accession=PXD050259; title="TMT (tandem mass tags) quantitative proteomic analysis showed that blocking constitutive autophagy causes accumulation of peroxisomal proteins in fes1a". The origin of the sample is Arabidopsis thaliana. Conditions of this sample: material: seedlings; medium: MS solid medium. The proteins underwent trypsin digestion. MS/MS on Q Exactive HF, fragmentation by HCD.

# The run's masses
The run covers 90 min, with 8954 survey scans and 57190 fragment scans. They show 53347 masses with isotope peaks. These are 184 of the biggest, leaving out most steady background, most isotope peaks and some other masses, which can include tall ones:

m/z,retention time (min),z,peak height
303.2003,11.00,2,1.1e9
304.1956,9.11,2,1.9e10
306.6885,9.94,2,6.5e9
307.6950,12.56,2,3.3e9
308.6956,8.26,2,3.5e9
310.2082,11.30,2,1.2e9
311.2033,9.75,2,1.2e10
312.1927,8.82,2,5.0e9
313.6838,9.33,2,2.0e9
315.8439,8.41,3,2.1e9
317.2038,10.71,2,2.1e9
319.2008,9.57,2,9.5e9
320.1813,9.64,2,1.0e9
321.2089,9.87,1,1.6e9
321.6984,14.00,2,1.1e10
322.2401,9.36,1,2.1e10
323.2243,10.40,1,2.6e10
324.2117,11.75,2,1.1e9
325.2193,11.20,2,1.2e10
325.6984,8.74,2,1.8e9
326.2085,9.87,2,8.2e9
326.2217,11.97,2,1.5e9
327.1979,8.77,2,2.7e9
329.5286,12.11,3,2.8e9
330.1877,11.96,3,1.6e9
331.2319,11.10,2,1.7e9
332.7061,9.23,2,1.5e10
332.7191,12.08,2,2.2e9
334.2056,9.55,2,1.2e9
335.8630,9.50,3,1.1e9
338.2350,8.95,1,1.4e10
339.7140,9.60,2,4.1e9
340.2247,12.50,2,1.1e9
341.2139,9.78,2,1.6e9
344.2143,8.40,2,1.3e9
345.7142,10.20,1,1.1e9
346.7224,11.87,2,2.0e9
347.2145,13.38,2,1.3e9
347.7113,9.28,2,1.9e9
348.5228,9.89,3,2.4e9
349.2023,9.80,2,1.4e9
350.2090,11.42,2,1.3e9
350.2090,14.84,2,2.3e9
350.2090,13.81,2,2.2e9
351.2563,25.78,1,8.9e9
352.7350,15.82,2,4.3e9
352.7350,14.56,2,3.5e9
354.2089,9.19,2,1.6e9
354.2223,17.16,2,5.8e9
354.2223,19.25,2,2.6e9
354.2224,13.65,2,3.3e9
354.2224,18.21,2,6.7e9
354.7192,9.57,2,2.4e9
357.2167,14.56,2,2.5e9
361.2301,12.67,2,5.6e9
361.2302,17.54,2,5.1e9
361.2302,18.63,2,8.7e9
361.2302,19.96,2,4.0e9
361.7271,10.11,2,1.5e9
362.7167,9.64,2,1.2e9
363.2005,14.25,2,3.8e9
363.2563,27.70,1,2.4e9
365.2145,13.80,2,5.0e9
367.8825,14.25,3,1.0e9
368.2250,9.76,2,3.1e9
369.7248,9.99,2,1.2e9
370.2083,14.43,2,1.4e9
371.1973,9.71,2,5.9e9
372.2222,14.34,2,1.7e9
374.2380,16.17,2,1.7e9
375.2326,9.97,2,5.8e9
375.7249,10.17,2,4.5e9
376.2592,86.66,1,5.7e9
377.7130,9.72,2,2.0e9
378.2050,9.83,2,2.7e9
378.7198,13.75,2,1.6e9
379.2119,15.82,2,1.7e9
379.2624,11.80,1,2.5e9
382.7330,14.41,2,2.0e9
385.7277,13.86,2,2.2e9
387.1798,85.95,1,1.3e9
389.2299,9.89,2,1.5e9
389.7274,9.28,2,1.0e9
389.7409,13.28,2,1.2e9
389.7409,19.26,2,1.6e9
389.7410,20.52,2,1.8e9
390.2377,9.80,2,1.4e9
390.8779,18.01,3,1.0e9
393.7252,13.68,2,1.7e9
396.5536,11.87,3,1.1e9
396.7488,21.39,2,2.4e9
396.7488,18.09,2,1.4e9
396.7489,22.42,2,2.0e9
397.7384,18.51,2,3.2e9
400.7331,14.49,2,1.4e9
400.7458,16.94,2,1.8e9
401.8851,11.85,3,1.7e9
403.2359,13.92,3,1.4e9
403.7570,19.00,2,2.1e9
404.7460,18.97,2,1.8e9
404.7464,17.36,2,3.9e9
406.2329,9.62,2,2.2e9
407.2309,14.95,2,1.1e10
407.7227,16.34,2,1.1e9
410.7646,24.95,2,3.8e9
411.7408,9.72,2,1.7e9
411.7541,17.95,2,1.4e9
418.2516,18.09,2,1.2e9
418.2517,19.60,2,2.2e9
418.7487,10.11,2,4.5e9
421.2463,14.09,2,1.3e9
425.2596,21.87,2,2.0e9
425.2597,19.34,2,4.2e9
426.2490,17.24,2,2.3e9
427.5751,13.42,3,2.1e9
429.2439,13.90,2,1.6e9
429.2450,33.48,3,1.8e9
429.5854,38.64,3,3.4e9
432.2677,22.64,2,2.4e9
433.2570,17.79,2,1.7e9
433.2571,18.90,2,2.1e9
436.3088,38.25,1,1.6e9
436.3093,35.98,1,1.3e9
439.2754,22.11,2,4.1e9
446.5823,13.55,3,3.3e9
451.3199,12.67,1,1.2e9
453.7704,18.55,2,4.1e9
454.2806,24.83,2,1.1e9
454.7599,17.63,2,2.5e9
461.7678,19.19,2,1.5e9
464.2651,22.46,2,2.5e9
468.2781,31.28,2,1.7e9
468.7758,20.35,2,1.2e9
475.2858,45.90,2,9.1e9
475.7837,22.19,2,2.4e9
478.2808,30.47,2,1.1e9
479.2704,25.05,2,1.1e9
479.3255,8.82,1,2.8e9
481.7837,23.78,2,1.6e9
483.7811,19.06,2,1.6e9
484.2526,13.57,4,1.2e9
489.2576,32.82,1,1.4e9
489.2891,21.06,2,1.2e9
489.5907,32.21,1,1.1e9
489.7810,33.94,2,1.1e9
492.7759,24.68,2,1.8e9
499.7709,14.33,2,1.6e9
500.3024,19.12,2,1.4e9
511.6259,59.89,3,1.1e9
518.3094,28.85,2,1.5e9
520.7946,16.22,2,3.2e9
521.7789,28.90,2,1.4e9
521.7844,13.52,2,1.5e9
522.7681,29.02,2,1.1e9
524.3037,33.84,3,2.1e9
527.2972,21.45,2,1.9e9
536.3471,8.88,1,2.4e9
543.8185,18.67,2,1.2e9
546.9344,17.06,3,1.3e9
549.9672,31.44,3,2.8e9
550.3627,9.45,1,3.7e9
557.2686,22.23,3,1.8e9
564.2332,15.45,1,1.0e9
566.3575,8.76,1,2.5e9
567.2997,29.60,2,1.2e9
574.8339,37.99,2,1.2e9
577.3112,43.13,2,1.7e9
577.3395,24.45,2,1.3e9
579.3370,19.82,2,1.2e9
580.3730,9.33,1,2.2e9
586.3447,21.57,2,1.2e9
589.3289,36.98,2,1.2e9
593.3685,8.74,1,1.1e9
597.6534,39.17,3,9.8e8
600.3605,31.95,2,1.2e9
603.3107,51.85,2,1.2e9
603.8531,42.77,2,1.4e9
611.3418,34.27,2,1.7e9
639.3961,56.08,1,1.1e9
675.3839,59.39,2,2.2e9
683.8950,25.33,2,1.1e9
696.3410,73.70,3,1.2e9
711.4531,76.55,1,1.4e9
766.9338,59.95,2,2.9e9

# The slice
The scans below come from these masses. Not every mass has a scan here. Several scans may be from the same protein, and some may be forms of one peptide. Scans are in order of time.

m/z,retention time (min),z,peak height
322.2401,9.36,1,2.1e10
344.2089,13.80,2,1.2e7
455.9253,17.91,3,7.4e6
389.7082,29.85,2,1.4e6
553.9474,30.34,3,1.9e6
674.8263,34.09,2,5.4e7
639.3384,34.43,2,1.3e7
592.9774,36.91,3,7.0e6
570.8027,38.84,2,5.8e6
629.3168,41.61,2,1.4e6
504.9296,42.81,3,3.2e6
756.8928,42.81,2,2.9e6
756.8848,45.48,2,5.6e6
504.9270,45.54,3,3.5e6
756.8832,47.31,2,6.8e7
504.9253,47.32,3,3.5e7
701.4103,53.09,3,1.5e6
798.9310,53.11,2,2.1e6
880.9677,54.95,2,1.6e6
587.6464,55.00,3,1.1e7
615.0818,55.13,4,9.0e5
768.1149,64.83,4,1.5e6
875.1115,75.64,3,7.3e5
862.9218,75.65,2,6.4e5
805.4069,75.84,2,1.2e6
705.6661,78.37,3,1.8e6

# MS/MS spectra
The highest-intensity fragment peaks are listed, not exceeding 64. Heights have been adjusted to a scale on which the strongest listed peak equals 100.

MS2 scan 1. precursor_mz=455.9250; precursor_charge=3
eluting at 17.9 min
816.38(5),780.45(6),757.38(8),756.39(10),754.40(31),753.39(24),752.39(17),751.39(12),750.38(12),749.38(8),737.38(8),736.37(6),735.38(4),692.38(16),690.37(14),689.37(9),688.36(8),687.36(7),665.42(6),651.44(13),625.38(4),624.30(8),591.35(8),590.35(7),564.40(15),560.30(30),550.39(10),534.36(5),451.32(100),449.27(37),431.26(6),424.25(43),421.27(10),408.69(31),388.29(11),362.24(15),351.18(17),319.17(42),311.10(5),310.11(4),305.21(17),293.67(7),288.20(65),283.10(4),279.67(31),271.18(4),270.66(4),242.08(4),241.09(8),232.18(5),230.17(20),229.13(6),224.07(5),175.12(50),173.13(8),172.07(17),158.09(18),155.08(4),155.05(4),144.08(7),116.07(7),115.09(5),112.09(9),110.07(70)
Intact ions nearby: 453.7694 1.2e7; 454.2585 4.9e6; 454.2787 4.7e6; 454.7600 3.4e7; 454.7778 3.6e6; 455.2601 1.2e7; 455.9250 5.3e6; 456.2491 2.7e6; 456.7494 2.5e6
Suggested sequence: [+304.2071]-GSHDDVK[+304.2071]
Confidence: very high, 99%
Lower-ranked matches: none close
From: Jacalin-related lectin 34 (JAL34, O04310)
Assignments:
- Imm-H, 110.07
- b3++, 293.67
- intact tag, 305.21
- b4++, 351.18
- b1+, 362.24
- b5++, 408.69
- a2+, 421.27
- b2-H2O+, 431.26
- b2+, 449.27
- y1+, 451.32
- y2+, 550.39
- y3+, 665.42
- y4+, 780.45
- b5+, 816.38

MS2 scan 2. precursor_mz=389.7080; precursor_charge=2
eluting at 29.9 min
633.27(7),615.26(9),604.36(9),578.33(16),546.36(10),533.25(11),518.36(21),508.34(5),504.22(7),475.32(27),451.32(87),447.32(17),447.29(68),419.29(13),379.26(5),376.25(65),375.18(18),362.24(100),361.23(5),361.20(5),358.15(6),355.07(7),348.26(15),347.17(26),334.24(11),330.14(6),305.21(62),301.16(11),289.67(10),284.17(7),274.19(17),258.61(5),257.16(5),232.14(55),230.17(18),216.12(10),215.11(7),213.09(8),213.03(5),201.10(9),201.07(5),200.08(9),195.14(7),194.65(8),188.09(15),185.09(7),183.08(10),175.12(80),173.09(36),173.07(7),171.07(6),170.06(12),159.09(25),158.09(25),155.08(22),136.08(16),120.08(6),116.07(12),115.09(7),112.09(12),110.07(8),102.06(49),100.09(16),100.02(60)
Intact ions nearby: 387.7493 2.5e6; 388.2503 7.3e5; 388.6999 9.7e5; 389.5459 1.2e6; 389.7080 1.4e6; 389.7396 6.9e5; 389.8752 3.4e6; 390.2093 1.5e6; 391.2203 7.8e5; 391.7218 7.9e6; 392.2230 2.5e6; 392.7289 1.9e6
Suggested sequence: unknown

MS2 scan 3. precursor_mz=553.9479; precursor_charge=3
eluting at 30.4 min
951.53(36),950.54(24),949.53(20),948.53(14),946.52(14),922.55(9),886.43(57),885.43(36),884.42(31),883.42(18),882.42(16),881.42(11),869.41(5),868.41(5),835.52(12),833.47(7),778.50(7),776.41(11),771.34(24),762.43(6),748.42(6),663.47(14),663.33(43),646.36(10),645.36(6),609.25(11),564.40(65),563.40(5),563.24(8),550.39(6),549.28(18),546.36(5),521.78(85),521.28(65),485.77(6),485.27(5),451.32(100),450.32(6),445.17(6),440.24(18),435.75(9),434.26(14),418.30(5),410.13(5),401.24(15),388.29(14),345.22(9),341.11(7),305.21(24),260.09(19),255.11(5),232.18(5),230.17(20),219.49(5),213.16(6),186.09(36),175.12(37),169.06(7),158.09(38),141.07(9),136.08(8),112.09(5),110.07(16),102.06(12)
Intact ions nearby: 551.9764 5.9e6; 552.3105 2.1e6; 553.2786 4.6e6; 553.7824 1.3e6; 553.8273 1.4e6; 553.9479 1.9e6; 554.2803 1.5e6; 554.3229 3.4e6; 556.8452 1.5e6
Suggested sequence: [+304.2071]-EDNIISEDHQR
Confidence: very high, 99%
Lower-ranked matches: none close
From: Methylesterase 2 (MES2, O80476)
Assignments:
- Imm-E, 102.06
- Imm-H, 110.07
- Imm-R-NH3, 112.09
- y1-NH3+, 158.09
- y1+, 175.12
- intact tag, 305.21
- b1+, 434.26
- y3+, 440.24
- b2+, 549.28
- b3+, 663.33
- a4+, 748.42
- y6+, 771.34
- b4+, 776.41
- y7+, 884.42

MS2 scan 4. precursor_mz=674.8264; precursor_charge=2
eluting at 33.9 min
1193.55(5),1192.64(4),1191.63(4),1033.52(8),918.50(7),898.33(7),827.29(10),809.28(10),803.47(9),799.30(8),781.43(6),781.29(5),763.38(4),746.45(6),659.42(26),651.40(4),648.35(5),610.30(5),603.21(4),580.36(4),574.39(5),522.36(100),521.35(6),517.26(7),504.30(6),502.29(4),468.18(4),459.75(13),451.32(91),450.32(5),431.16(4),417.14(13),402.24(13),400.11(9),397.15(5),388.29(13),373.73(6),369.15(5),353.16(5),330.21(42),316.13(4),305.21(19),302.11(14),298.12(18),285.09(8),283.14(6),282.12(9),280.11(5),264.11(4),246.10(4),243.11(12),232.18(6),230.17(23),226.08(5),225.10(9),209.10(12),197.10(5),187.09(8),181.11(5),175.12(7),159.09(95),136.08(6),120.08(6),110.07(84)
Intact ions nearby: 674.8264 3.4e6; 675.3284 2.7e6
Suggested sequence: [+42.0106]-SWDDGSHAK[+304.2071]
Confidence: very high, 99%
Lower-ranked matches: none close
From: Jacalin-related lectin 34 (JAL34, O04310)
Assignments:
- Imm-H, 110.07
- Imm-W, 159.09
- HA-CO internal, 181.11
- SH-CO internal, 197.10
- HA internal, 209.10
- SH internal, 225.10
- GSH-H2O internal, 264.11
- GSH internal, 282.12
- b2-H2O+, 298.12
- WD internal, 302.11
- intact tag, 305.21
- b2+, 316.13
- GSHA internal, 353.16
- y4++, 373.73
- DGSH internal, 397.15
- y5++, 402.24
- WDD internal, 417.14
- b3+, 431.16
- y1+, 451.32
- y6++, 459.75
- y7++, 517.26
- y2+, 522.36
- b5+, 603.21
- y8++, 610.30
- y3+, 659.42
- y4+, 746.45
- a7+, 799.30
- y5+, 803.47
- b7-H2O+, 809.28
- b7+, 827.29
- b8+, 898.33
- y6+, 918.50
- y7+, 1033.52

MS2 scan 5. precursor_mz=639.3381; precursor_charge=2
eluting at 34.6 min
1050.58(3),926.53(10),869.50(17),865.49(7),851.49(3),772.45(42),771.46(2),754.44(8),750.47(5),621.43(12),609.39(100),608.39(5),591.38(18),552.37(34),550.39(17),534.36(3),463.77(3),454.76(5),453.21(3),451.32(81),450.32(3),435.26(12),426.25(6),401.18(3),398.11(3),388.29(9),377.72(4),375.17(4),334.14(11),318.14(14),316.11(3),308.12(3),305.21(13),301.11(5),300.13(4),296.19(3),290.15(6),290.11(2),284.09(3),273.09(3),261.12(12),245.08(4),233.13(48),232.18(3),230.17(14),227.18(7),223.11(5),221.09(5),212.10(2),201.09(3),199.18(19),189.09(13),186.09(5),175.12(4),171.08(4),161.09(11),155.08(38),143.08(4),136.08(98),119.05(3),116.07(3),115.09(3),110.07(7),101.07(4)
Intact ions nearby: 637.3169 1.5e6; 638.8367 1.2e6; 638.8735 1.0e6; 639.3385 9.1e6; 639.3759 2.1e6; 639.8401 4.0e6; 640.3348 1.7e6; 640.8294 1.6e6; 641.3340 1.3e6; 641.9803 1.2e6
Suggested sequence: TSYGPYGTK[+304.2071]
Confidence: very high, 99%
Lower-ranked matches: none close
From: Jacalin-related lectin 34 (JAL34, O04310)
Assignments:
- Imm-Y, 136.08
- GP internal, 155.08
- a2+, 161.09
- b2-H2O+, 171.08
- b2+, 189.09
- YG internal, 221.09
- PY-CO internal, 233.13
- PY internal, 261.12
- SYG-H2O internal, 290.11
- intact tag, 305.21
- SYG internal, 308.12
- YGP internal, 318.14
- b3-H2O+, 334.14
- GPYG internal, 375.17
- y4-H2O++, 377.72
- y5-H2O++, 426.25
- y5++, 435.26
- y1+, 451.32
- y6-H2O++, 454.76
- y6++, 463.77
- y2-H2O+, 534.36
- y2+, 552.37
- y3-H2O+, 591.38
- y3+, 609.39
- y4-H2O+, 754.44
- y4+, 772.45
- y5-H2O+, 851.49
- y5+, 869.50
- y6+, 926.53

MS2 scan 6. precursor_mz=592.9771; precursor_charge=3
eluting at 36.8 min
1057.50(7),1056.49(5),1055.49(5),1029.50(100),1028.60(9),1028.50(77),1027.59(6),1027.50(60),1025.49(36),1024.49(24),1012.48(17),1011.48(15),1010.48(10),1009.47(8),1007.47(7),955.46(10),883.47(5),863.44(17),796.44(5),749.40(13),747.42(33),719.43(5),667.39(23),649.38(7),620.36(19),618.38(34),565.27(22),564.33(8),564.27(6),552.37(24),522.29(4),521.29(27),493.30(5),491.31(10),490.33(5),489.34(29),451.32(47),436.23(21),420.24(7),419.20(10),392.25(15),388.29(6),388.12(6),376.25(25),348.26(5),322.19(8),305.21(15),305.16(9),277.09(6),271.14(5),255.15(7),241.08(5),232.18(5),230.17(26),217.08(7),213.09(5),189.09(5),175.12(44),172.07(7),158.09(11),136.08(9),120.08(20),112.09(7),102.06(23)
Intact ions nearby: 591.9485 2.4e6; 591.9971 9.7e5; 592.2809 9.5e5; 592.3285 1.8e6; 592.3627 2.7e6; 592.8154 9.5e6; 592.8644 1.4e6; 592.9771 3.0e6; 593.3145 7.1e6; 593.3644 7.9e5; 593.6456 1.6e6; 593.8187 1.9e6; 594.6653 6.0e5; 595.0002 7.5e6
Suggested sequence: [+304.2071]-AIEEM[+15.9949]SEDTK[+304.2071]
Confidence: very high, 99%
Lower-ranked matches: none close
From: Protein HEAT INTOLERANT 4 (HIT4, A2RVJ8)
Assignments:
- Imm-E, 102.06
- intact tag, 305.21
- a1+, 348.26
- b1+, 376.25
- y1+, 451.32
- b2+, 489.34
- y2+, 552.37
- b3+, 618.38
- y3-H2O+, 649.38
- y3+, 667.39
- a4+, 719.43
- b4+, 747.42
- y4+, 796.44
- y5+, 883.47
Further peaks fit a co-eluting peptide: [+304.2071]-SVEENFR, 2+, precursor 592.81. Ions: y1+ 175.12, y2+ 322.19, y3+ 436.23, b2+ 491.31, y4+ 565.27, b3+ 620.36, b4+ 749.40, b5+ 863.44

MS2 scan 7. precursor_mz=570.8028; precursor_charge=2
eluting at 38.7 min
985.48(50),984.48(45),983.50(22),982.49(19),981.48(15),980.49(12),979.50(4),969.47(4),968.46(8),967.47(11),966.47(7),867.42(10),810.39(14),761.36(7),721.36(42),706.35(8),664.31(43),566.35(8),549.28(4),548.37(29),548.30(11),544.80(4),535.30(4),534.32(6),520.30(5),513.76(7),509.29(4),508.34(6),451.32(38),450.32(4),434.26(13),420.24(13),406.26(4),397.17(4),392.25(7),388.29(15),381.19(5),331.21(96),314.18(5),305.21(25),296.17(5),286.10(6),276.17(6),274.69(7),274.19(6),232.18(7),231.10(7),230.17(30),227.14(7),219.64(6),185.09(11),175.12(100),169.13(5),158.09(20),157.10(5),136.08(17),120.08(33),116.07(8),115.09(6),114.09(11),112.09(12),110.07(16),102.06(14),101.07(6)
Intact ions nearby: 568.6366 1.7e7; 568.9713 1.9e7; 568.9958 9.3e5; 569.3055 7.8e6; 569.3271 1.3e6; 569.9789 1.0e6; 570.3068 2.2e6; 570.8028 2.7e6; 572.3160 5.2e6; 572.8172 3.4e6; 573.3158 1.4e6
Suggested sequence: [+304.2071]-DGAFDGVR
Confidence: high, 95%
Lower-ranked matches: none close
From: Jacalin-related lectin 34 (JAL34, O04310) (or a close relative)
Assignments:
- Imm-R-NH3, 112.09
- Imm-F, 120.08
- y1-NH3+, 158.09
- y1+, 175.12
- y2+, 274.19
- intact tag, 305.21
- y3-NH3+, 314.18
- y3+, 331.21
- a1+, 392.25
- b1+, 420.24
- a3+, 520.30
- b3+, 548.30
- y7+, 721.36
- b5+, 810.39
- b6+, 867.42

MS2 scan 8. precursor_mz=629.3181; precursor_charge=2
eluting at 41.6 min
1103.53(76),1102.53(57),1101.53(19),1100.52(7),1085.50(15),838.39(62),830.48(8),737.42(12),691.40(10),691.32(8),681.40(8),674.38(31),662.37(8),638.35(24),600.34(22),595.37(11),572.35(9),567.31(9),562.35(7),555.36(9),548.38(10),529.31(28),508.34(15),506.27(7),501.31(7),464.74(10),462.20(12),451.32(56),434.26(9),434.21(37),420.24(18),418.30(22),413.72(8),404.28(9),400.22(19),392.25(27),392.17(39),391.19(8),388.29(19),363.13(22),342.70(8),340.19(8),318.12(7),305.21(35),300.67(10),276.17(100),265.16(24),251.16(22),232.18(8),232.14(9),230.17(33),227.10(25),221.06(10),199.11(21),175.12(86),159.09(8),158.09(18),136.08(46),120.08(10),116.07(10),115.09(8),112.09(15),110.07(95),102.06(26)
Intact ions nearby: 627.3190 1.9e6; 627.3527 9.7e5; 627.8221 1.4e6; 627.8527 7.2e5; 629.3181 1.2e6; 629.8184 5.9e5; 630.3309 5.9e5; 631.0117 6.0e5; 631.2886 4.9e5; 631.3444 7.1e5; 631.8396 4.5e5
Suggested sequence: [+304.2071]-DFAVEGC[+57.0215]R
Confidence: high, 90%
Lower-ranked matches: none close
From: Probable xyloglucan endotransglucosylase/hydrolase protein 8 (XTH8, Q8L9A9)
Assignments:
- Imm-E, 102.06
- Imm-R-NH3, 112.09
- Imm-F, 120.08
- y1-NH3+, 158.09
- y1+, 175.12
- intact tag, 305.21
- y2-NH3+, 318.12
- y3+, 392.17
- a1+, 392.25
- b1+, 420.24
- b2+, 567.31
- b3+, 638.35
- y6+, 691.32
- b4+, 737.42
- y7+, 838.39

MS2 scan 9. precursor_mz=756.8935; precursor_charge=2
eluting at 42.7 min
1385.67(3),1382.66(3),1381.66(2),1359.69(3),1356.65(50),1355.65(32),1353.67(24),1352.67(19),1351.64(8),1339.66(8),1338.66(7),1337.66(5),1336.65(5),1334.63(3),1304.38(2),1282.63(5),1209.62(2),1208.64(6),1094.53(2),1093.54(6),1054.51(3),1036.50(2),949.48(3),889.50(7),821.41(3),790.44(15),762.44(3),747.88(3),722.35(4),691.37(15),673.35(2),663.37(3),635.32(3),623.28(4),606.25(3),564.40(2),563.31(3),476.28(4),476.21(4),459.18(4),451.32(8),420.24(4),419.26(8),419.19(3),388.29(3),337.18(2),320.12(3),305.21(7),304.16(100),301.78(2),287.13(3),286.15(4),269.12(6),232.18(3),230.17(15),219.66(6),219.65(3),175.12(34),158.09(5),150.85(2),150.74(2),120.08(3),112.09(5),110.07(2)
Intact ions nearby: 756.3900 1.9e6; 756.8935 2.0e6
Suggested sequence: [+304.2071]-NGSQVVFGDER isolated at M+1
Confidence: very high, 99%
Lower-ranked matches: none close
From: Jacalin-related lectin 34 (JAL34, O04310)
Assignments:
- Imm-R-NH3, 112.09
- Imm-F, 120.08
- y1-NH3+, 158.09
- y1+, 175.12
- y2-H2O+, 286.15
- y2-NH3+, 287.13
- y2+, 304.16
- intact tag, 305.21
- FGD internal, 320.12
- y3+, 419.19
- b1+, 419.26
- y4-NH3+, 459.18
- y4+, 476.21
- b2+, 476.28
- b3+, 563.31
- y5-NH3+, 606.25
- y5+, 623.28
- a4+, 663.37
- b4-H2O+, 673.35
- b4+, 691.37
- y6+, 722.35
- parent-NH3++, 747.88
- a5+, 762.44
- b5+, 790.44
- y7+, 821.41
- b6+, 889.50
- y8+, 949.48
- y9+, 1036.50
- b10+, 1337.66
- b10+ isotope, 1338.66
- b10+ 2nd isotope, 1339.66

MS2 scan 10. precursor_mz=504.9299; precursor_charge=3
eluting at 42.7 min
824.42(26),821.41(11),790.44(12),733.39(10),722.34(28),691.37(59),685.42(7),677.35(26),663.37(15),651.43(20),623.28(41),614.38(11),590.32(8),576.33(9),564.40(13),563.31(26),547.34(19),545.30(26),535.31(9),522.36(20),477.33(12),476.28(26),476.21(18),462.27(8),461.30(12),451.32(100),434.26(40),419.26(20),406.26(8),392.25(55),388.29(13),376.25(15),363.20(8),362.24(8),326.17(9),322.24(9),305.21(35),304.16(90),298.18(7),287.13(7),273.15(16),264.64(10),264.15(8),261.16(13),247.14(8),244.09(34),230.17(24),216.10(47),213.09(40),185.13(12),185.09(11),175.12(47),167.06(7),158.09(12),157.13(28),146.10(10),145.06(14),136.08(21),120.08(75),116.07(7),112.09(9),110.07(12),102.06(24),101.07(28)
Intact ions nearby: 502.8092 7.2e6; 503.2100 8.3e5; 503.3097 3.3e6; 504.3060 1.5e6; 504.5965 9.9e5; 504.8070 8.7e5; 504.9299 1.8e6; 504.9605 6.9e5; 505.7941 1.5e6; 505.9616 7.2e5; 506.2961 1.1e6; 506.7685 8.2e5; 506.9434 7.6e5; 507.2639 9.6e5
Suggested sequence: [+304.2071]-NGSQVVFGDER isolated at M+1
Confidence: very high, 99%
Lower-ranked matches: none close
From: Jacalin-related lectin 34 (JAL34, O04310)
Assignments:
- Imm-Q, 101.07
- Imm-E, 102.06
- Imm-R-NH3, 112.09
- Imm-F, 120.08
- y1-NH3+, 158.09
- y1+, 175.12
- y2-NH3+, 287.13
- y2+, 304.16
- intact tag, 305.21
- b1+, 419.26
- y4+, 476.21
- b2+, 476.28
- a3+, 535.31
- b3-H2O+, 545.30
- b3+, 563.31
- y5+, 623.28
- a4+, 663.37
- b4+, 691.37
- y6+, 722.34
- b5+, 790.44
- y7+, 821.41

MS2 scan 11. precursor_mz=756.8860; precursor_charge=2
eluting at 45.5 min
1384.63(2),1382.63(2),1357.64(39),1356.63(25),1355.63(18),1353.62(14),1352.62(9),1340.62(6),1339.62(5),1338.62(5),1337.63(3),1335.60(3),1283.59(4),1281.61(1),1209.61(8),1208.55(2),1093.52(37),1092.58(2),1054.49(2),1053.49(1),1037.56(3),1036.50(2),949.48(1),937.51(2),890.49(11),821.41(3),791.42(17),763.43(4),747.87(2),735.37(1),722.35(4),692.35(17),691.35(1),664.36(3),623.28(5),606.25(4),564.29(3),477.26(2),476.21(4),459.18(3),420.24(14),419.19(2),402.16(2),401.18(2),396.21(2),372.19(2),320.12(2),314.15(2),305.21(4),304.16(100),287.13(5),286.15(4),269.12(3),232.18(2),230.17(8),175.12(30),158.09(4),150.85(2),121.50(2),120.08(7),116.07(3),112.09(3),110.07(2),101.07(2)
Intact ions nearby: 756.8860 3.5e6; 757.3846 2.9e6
Suggested sequence: [+304.2071]-N[+0.9840]GSQVVFGDER
Confidence: very high, 99%
Lower-ranked matches: none close
From: Jacalin-related lectin 34 (JAL34, O04310)
Assignments:
- Imm-Q, 101.07
- Imm-R-NH3, 112.09
- Imm-F, 120.08
- y1-NH3+, 158.09
- y1+, 175.12
- y2-H2O+, 286.15
- y2-NH3+, 287.13
- y2+, 304.16
- intact tag, 305.21
- FGD internal, 320.12
- GSQV internal, 372.19
- y3-H2O+, 401.18
- y3-NH3+, 402.16
- y3+, 419.19
- b1+, 420.24
- y4-NH3+, 459.18
- y4+, 476.21
- b2+, 477.26
- b3+, 564.29
- y5-NH3+, 606.25
- y5+, 623.28
- a4+, 664.36
- b4+, 692.35
- y6+, 722.35
- parent-H2O++, 747.87
- a5+, 763.43
- b5+, 791.42
- y7+, 821.41
- b6+, 890.49
- y8+, 949.48
- y9+, 1036.50
- b7+, 1037.56
- y10+, 1093.52
- b9+, 1209.61

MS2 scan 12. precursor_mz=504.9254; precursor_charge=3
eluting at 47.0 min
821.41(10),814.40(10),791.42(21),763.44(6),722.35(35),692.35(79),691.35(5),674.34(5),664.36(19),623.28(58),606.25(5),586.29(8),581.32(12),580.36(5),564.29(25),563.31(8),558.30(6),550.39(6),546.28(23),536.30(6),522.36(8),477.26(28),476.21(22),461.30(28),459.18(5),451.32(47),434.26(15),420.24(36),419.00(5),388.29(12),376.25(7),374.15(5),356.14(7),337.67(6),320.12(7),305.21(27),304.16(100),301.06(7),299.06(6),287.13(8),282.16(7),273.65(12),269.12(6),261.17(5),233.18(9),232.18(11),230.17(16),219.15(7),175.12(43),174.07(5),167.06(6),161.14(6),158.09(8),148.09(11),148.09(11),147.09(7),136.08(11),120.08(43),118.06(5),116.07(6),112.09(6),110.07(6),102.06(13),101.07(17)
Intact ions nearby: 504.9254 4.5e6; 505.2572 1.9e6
The same neutral mass as scan 11, at another charge, but 2 min later. Shared peaks include scan 11's b4+, b5+, y1+, y2+, y4+, y5+, y6+ and y7+.
Suggested sequence: [+304.2071]-N[+0.9840]GSQVVFGDER
Confidence: very high, 99%
Lower-ranked matches: none close
From: Jacalin-related lectin 34 (JAL34, O04310)
Assignments:
- Imm-Q, 101.07
- Imm-E, 102.06
- Imm-R-NH3, 112.09
- Imm-F, 120.08
- y1-NH3+, 158.09
- y1+, 175.12
- y2-NH3+, 287.13
- y2+, 304.16
- intact tag, 305.21
- FGD internal, 320.12
- b1+, 420.24
- y4-NH3+, 459.18
- y4+, 476.21
- b2+, 477.26
- a3+, 536.30
- b3-H2O+, 546.28
- b3+, 564.29
- y5-NH3+, 606.25
- y5+, 623.28
- a4+, 664.36
- b4-H2O+, 674.34
- b4+, 692.35
- y6+, 722.35
- b5+, 791.42
- y7+, 821.41

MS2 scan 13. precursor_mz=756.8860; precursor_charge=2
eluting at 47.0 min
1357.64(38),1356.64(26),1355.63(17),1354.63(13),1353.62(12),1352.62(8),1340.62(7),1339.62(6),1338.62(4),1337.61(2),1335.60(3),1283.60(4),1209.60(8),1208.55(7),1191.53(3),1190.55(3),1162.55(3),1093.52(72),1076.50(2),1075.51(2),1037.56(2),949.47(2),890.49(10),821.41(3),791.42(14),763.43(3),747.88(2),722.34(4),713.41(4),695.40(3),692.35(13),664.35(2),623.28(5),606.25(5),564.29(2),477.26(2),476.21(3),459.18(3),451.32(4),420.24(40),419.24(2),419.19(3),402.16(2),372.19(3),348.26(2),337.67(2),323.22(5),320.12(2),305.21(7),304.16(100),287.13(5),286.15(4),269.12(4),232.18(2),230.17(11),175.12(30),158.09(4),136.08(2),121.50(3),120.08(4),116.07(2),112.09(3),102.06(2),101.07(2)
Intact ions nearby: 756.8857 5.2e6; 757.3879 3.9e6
The same precursor as scan 11, but 2 min later. Shared peaks include that scan's y2+, y3+, y4+, y5+, y6+, y7+, y8+ and y10+.
Suggested sequence: [+304.2071]-N[+0.9840]GSQVVFGDER
Confidence: very high, 99%
Lower-ranked matches: none close
From: Jacalin-related lectin 34 (JAL34, O04310)
Assignments:
- Imm-Q, 101.07
- Imm-E, 102.06
- Imm-R-NH3, 112.09
- Imm-F, 120.08
- y1-NH3+, 158.09
- y1+, 175.12
- y2-H2O+, 286.15
- y2-NH3+, 287.13
- y2+, 304.16
- intact tag, 305.21
- FGD internal, 320.12
- GSQV internal, 372.19
- y3-NH3+, 402.16
- y3+, 419.19
- b1+, 420.24
- y4-NH3+, 459.18
- y4+, 476.21
- b2+, 477.26
- b3+, 564.29
- y5-NH3+, 606.25
- y5+, 623.28
- a4+, 664.35
- b4+, 692.35
- y6+, 722.34
- parent-H2O++, 747.88
- a5+, 763.43
- b5+, 791.42
- y7+, 821.41
- b6+, 890.49
- y8+, 949.47
- b7+, 1037.56
- y10-H2O+, 1075.51
- y10-NH3+, 1076.50
- y10+, 1093.52
- b9+, 1209.60

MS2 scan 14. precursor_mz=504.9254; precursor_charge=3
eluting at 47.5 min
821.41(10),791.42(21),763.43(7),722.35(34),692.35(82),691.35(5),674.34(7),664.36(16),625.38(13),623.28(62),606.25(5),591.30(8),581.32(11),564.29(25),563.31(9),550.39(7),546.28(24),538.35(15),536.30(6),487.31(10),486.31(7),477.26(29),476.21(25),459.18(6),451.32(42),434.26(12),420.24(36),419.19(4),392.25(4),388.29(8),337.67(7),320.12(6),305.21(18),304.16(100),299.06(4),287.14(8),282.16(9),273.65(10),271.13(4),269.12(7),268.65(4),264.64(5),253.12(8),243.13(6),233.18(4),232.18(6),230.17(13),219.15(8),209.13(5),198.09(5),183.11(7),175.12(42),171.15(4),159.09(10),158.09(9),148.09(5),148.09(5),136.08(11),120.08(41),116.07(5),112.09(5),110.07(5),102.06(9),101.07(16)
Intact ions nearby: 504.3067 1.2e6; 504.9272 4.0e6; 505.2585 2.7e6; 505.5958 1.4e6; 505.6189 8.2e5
Same precursor as scan 12. The peaks in common include scan 12's b4+, b5+, y1+, y2+, y4+, y5+, y6+ and y7+.
Suggested sequence: [+304.2071]-N[+0.9840]GSQVVFGDER
Confidence: very high, 99%
Lower-ranked matches: none close
From: Jacalin-related lectin 34 (JAL34, O04310)
Assignments:
- Imm-Q, 101.07
- Imm-E, 102.06
- Imm-R-NH3, 112.09
- Imm-F, 120.08
- y1-NH3+, 158.09
- y1+, 175.12
- y2-NH3+, 287.14
- y2+, 304.16
- intact tag, 305.21
- FGD internal, 320.12
- a1+, 392.25
- y3+, 419.19
- b1+, 420.24
- y4-NH3+, 459.18
- y4+, 476.21
- b2+, 477.26
- a3+, 536.30
- b3-H2O+, 546.28
- b3+, 564.29
- y5-NH3+, 606.25
- y5+, 623.28
- a4+, 664.36
- b4-H2O+, 674.34
- b4+, 692.35
- y6+, 722.35
- a5+, 763.43
- b5+, 791.42
- y7+, 821.41

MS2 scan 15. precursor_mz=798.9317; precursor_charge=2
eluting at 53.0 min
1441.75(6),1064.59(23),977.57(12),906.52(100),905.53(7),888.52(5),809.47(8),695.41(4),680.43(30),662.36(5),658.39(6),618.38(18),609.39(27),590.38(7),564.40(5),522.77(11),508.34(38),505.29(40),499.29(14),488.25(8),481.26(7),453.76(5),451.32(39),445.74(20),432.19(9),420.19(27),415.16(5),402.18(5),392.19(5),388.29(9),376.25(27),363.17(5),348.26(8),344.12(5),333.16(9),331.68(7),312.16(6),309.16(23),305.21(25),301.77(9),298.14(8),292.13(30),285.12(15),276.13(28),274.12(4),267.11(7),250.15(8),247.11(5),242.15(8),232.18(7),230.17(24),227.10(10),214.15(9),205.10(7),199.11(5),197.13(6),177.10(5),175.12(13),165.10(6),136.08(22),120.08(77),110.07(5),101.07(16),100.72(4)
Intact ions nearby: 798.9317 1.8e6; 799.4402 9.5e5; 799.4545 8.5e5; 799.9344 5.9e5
Suggested sequence: SGFQISAPEATGK[+304.2071]
Confidence: very high, 99%
Lower-ranked matches: none close
From: Jacalin-related lectin 34 (JAL34, O04310)
Assignments:
- Imm-Q, 101.07
- Imm-F, 120.08
- GF-CO internal, 177.10
- PE-CO internal, 199.11
- GF internal, 205.10
- QI-CO internal, 214.15
- PE internal, 227.10
- QI internal, 242.15
- b3-H2O+, 274.12
- FQ internal, 276.13
- b3+, 292.13
- APE internal, 298.14
- intact tag, 305.21
- GFQ internal, 333.16
- a4+, 392.19
- b4-H2O+, 402.18
- b4+, 420.19
- y1+, 451.32
- y6++, 453.76
- y2+, 508.34
- y3+, 609.39
- y4+, 680.43
- y5+, 809.47
- y6-H2O+, 888.52
- y6+, 906.52
- y8+, 1064.59

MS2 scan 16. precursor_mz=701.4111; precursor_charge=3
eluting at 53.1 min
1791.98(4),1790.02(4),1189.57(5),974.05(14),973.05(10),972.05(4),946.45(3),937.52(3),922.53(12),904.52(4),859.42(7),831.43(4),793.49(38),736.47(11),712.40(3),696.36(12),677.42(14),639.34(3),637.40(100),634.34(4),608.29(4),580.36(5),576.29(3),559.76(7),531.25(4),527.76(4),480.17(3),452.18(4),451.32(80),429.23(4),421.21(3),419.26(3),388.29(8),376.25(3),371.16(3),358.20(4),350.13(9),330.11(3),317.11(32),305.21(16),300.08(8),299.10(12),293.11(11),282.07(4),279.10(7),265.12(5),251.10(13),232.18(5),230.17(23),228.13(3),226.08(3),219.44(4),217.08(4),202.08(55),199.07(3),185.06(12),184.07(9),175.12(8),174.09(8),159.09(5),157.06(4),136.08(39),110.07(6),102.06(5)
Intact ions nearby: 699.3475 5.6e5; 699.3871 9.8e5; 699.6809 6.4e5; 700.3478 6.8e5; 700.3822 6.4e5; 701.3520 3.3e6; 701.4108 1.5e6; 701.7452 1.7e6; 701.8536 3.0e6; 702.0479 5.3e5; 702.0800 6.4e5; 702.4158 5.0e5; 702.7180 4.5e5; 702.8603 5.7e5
Suggested sequence: [+304.2071]-AEEVK[+304.2071]EEVEK[+304.2071]
Confidence: high, 90%
Lower-ranked matches: none close
From: Protein HEAT INTOLERANT 4 (HIT4, A2RVJ8)
Assignments:
- Imm-E, 102.06
- intact tag, 305.21
- b1+, 376.25
- y1+, 451.32
- y2+, 580.36
- b3+, 634.34
- b7++, 712.40

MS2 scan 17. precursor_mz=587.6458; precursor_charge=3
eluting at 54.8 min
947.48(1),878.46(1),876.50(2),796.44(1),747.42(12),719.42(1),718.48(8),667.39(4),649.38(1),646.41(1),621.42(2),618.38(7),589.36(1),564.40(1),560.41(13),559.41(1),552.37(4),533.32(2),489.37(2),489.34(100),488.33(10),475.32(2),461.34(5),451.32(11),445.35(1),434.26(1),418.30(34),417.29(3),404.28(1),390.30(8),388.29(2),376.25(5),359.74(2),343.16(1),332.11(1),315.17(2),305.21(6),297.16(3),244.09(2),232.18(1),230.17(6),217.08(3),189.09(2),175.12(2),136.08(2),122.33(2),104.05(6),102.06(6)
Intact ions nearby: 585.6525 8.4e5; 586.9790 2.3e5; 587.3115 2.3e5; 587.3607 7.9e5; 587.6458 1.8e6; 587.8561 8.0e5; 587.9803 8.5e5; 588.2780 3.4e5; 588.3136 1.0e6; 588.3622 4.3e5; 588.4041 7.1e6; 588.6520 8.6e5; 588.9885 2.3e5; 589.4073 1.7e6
Against scan 6, the neutral mass is about 15.99 Da lighter. Shared peaks include scan 6's b1+, b2+, b3+, b4+, y1+, y2+, y3+ and y4+.
Suggested sequence: [+304.2071]-AIEEMSEDTK[+304.2071]
Confidence: very high, 99%
Lower-ranked matches: none close
From: Protein HEAT INTOLERANT 4 (HIT4, A2RVJ8)
Assignments:
- Imm-E, 102.06
- Imm-M, 104.05
- SE-CO internal, 189.09
- SE internal, 217.08
- intact tag, 305.21
- SED internal, 332.11
- b1+, 376.25
- y1+, 451.32
- a2+, 461.34
- b2+, 489.34
- y2+, 552.37
- b3+, 618.38
- y3-H2O+, 649.38
- y3+, 667.39
- b4+, 747.42
- y4+, 796.44
- b5+, 878.46
- b6-H2O+, 947.48

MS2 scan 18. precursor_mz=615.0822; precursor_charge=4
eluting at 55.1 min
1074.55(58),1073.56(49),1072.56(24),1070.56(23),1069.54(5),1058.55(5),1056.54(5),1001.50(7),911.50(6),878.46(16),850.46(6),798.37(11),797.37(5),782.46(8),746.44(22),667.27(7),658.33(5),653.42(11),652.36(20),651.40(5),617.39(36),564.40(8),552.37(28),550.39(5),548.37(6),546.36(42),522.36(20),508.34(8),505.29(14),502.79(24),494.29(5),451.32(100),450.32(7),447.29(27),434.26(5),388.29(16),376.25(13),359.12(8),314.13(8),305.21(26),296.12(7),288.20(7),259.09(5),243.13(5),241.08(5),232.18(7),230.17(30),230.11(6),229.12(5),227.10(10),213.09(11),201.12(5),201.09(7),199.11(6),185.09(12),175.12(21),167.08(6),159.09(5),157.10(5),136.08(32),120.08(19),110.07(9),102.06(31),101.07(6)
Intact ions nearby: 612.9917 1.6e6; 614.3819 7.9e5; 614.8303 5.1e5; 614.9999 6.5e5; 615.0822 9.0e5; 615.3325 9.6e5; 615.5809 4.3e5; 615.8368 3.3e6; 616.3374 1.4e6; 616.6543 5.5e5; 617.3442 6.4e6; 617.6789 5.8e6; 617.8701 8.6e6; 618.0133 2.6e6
Suggested sequence: [+304.2071]-AAVAETQNDEVIEETTK[+304.2071] isolated at M+1
Confidence: very high, 98%
Lower-ranked matches: none close
From: Protein HEAT INTOLERANT 4 (HIT4, A2RVJ8)
Assignments:
- Imm-Q, 101.07
- Imm-E, 102.06
- intact tag, 305.21
- NDE internal, 359.12
- b1+, 376.25
- b2+, 447.29
- y1+, 451.32
- b3+, 546.36
- y2+, 552.37
- b4+, 617.39
- y3+, 653.42
- b5+, 746.44
- y4+, 782.46
- y5+, 911.50
- b8-NH3+, 1072.56
- b8-NH3+ isotope, 1073.56

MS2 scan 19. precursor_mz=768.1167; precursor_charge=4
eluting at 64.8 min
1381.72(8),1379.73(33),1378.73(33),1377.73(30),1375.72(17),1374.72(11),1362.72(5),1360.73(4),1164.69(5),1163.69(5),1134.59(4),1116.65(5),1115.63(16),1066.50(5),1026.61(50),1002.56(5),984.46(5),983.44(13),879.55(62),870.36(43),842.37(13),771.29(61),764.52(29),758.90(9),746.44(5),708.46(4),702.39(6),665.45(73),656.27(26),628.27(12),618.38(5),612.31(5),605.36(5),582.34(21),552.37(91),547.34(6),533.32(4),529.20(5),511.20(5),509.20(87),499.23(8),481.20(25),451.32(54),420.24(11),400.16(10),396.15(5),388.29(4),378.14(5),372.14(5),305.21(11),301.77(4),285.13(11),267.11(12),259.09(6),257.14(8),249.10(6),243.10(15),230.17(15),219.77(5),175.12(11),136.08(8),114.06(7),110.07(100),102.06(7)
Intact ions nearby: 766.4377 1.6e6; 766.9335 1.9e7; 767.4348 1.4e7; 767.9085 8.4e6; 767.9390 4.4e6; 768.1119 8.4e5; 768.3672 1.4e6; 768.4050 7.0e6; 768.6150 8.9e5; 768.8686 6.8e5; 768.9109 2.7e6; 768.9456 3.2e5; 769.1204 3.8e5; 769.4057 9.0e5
Suggested sequence: [+304.2071]-LEAQGN[+0.9840]STGGTSWDDGSDYDGVTK[+304.2071]
Confidence: moderate, 70%
Lower-ranked matches: [+304.2071]-LEAQGNSTGGTSWDDGSDYDGVTK[+304.2071] isolated at M+1 - very low, 15%
Either deamidation, or the instrument picked a heavier isotope.
From: Jacalin-related lectin 34 (JAL34, O04310)
Assignments under the best match:
- Imm-E, 102.06
- Imm-Y, 136.08
- intact tag, 305.21
- y1+, 451.32
- b2+, 547.34
- y2+, 552.37
- b3+, 618.38
- y4+, 708.46
- b4+, 746.44

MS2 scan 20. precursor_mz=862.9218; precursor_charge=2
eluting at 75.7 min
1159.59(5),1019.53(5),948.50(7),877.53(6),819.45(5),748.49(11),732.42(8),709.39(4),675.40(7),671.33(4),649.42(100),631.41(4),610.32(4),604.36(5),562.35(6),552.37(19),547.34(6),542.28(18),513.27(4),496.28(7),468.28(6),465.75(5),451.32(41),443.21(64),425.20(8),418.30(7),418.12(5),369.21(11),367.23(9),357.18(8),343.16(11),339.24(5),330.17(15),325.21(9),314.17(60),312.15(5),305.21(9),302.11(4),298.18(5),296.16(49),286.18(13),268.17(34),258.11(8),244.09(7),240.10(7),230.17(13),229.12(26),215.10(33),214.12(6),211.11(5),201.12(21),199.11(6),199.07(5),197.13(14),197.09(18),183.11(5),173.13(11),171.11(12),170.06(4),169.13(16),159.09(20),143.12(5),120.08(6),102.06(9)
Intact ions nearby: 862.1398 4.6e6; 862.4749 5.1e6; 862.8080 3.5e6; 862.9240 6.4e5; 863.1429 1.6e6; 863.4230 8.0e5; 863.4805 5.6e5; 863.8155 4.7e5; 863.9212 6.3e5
Suggested sequence: [+304.2071]-LEGAGSEAGTLWDD
Confidence: high, 85%
Lower-ranked matches: none close
From: Jacalin-related lectin 34 (JAL34, O04310)
Assignments:
- Imm-E, 102.06
- Imm-W, 159.09
- intact tag, 305.21
- b1+, 418.30
- b2+, 547.34
- b3+, 604.36
- b4+, 675.40
- b5+, 732.42
- b6+, 819.45
- b7+, 948.50
- b8+, 1019.53
- b10-H2O+, 1159.59

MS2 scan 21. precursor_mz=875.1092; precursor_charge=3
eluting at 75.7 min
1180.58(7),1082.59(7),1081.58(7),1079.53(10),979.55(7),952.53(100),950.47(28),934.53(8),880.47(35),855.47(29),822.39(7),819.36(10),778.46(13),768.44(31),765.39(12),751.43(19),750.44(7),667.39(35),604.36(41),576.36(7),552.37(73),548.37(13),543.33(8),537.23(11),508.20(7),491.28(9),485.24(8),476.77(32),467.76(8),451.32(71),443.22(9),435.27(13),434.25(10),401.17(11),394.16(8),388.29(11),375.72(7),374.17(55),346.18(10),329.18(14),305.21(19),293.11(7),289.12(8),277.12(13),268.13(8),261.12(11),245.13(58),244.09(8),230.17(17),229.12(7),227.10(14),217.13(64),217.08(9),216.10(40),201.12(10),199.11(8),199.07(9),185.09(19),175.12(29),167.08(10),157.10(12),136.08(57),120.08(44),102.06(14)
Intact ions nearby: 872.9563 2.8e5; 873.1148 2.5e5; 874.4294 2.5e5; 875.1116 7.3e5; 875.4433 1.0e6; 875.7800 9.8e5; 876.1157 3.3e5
Suggested sequence: TNLNTYEVSIYPFEPSTDTK[+304.2071]
Confidence: very high, 99%
Lower-ranked matches: none close
From: Jacalin-related lectin 34 (JAL34, O04310)
Assignments:
- Imm-E, 102.06
- Imm-F, 120.08
- Imm-Y, 136.08
- PS-CO internal, 157.10
- PS-H2O internal, 167.08
- PS internal, 185.09
- b2-NH3+, 199.07
- EP-CO internal, 199.11
- SI internal, 201.12
- b2+, 216.10
- TD internal, 217.08
- PF-CO internal, 217.13
- EP internal, 227.10
- EV internal, 229.12
- PF internal, 245.13
- YP internal, 261.12
- FE internal, 277.12
- YE internal, 293.11
- intact tag, 305.21
- b3+, 329.18
- PFE internal, 374.17
- y4-H2O++, 375.72
- TYE internal, 394.16
- PSTD internal, 401.17
- b4+, 443.22
- y1+, 451.32
- y6-H2O++, 467.76
- y6++, 476.77
- NTYE internal, 508.20
- YPFE internal, 537.23
- y2+, 552.37
- y3+, 667.39
- y4-H2O+, 750.44
- y4+, 768.44
- b7-NH3+, 819.36
- y5+, 855.47
- y6+, 952.53

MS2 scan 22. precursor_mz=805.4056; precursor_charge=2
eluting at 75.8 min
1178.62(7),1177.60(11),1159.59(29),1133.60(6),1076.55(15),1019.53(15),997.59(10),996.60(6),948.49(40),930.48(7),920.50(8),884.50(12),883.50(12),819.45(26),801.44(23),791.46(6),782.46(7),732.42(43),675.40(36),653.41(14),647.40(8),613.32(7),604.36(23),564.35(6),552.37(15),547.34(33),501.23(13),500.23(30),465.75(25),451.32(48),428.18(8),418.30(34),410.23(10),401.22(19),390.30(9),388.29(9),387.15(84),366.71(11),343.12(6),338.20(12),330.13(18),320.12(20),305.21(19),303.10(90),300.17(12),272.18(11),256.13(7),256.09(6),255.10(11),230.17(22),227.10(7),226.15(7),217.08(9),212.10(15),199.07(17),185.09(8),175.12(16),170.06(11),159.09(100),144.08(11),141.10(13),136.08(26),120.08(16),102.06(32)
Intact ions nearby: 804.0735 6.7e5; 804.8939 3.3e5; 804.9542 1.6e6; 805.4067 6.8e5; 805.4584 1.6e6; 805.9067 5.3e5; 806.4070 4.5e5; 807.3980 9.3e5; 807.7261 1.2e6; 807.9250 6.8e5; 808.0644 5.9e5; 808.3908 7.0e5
Compared with scan 20, the neutral mass is about 115.03 Da lighter. The peaks in common include that scan's b1+, b2+, b3+, b4+, b5+, b6+, b7+ and b8+.
Suggested sequence: [+304.2071]-LEGAGSEAGTLWD
Confidence: very high, 99%
Lower-ranked matches: none close
From: Jacalin-related lectin 34 (JAL34, O04310)
Assignments:
- Imm-E, 102.06
- Imm-W, 159.09
- intact tag, 305.21
- y2+, 320.12
- a1+, 390.30
- b1+, 418.30
- b2+, 547.34
- b3+, 604.36
- a4+, 647.40
- b4+, 675.40
- b5+, 732.42
- a6+, 791.46
- b6-H2O+, 801.44
- b6+, 819.45
- a7+, 920.50
- b7-H2O+, 930.48
- b7+, 948.49
- b8+, 1019.53
- b9+, 1076.55
- b10-H2O+, 1159.59
- b10+, 1177.60

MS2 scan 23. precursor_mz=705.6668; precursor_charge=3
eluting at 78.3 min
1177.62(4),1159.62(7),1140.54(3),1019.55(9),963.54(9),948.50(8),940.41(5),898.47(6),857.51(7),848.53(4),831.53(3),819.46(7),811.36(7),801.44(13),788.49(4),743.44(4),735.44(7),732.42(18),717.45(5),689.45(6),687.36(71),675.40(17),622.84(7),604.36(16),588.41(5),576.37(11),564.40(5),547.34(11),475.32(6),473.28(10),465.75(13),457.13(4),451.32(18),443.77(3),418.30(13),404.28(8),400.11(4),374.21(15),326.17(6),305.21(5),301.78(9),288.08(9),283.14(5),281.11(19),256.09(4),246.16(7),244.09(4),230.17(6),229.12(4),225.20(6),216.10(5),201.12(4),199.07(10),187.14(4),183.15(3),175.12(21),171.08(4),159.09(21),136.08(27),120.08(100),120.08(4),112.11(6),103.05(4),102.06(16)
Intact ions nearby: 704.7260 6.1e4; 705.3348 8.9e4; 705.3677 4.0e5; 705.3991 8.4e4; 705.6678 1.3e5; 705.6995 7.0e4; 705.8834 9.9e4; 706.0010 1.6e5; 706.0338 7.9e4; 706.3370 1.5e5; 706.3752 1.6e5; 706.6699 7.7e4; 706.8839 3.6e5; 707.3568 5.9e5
Against scan 20, the neutral mass is about 390.15 Da heavier. The peaks in common include that scan's b1+, b2+, b3+, b4+, b5+, b6+, b7+ and b8+.
Suggested sequence: [+304.2071]-LEGAGSEAGTLWDDGAFD
Confidence: very high, 99%
Lower-ranked matches: none close
From: Jacalin-related lectin 34 (JAL34, O04310)
Assignments:
- Imm-E, 102.06
- Imm-F, 120.08
- Imm-W, 159.09
- AGS internal, 216.10
- DGA internal, 244.09
- y2+, 281.11
- DDG internal, 288.08
- intact tag, 305.21
- b1+, 418.30
- b2+, 547.34
- a3+, 576.37
- b3+, 604.36
- b4+, 675.40
- b5+, 732.42
- b6-H2O+, 801.44
- b6+, 819.46
- b7+, 948.50
- b8+, 1019.55
- b10+, 1177.62

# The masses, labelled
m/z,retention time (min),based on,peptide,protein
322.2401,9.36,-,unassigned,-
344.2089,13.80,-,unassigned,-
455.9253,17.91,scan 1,[+304.2071]-GSHDDVK[+304.2071],JAL34
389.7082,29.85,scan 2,unassigned,-
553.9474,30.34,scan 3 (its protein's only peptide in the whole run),[+304.2071]-EDNIISEDHQR,MES2 (rests on one peptide)
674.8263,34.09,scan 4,[+42.0106]-SWDDGSHAK[+304.2071],JAL34
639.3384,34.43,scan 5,TSYGPYGTK[+304.2071],JAL34
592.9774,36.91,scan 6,[+304.2071]-AIEEM[+15.9949]SEDTK[+304.2071],HIT4
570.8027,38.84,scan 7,[+304.2071]-DGAFDGVR,JAL34 (or a close relative)
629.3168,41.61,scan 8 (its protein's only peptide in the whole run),[+304.2071]-DFAVEGC[+57.0215]R,XTH8 (rests on one peptide)
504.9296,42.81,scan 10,[+304.2071]-NGSQVVFGDER isolated at M+1,JAL34
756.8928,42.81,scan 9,[+304.2071]-NGSQVVFGDER isolated at M+1,JAL34
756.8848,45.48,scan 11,[+304.2071]-N[+0.9840]GSQVVFGDER,JAL34
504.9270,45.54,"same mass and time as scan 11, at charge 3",[+304.2071]-N[+0.9840]GSQVVFGDER,JAL34
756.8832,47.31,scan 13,[+304.2071]-N[+0.9840]GSQVVFGDER,JAL34
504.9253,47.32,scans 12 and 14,[+304.2071]-N[+0.9840]GSQVVFGDER,JAL34
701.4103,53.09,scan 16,[+304.2071]-AEEVK[+304.2071]EEVEK[+304.2071],HIT4
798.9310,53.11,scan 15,SGFQISAPEATGK[+304.2071],JAL34
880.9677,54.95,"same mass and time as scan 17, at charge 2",[+304.2071]-AIEEMSEDTK[+304.2071],HIT4
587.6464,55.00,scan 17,[+304.2071]-AIEEMSEDTK[+304.2071],HIT4
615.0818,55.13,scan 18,[+304.2071]-AAVAETQNDEVIEETTK[+304.2071] isolated at M+1,HIT4
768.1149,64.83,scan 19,[+304.2071]-LEAQGN[+0.9840]STGGTSWDDGSDYDGVTK[+304.2071] (uncertain),JAL34
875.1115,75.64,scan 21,TNLNTYEVSIYPFEPSTDTK[+304.2071],JAL34
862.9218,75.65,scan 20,[+304.2071]-LEGAGSEAGTLWDD,JAL34
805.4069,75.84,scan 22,[+304.2071]-LEGAGSEAGTLWD,JAL34
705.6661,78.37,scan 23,[+304.2071]-LEGAGSEAGTLWDDGAFD,JAL34

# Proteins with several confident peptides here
- Scans 1, 4, 5, 7, 9, 10, 11, 12, 13, 14, 15, 19, 20, 21, 22 and 23: 11 peptides of Jacalin-related lectin 34 (JAL34, O04310). These scans cover residues 2-10, 84-105, 255-278, 346-365, 423-429, 449-459 and 563-583 of its 705 residues. 1 of the peptides could also come from a close relative.
- Scans 6, 16, 17 and 18: 3 peptides of Protein HEAT INTOLERANT 4 (HIT4, A2RVJ8). These scans cover residues 17-33, 87-96 and 384-393 of its 434 residues.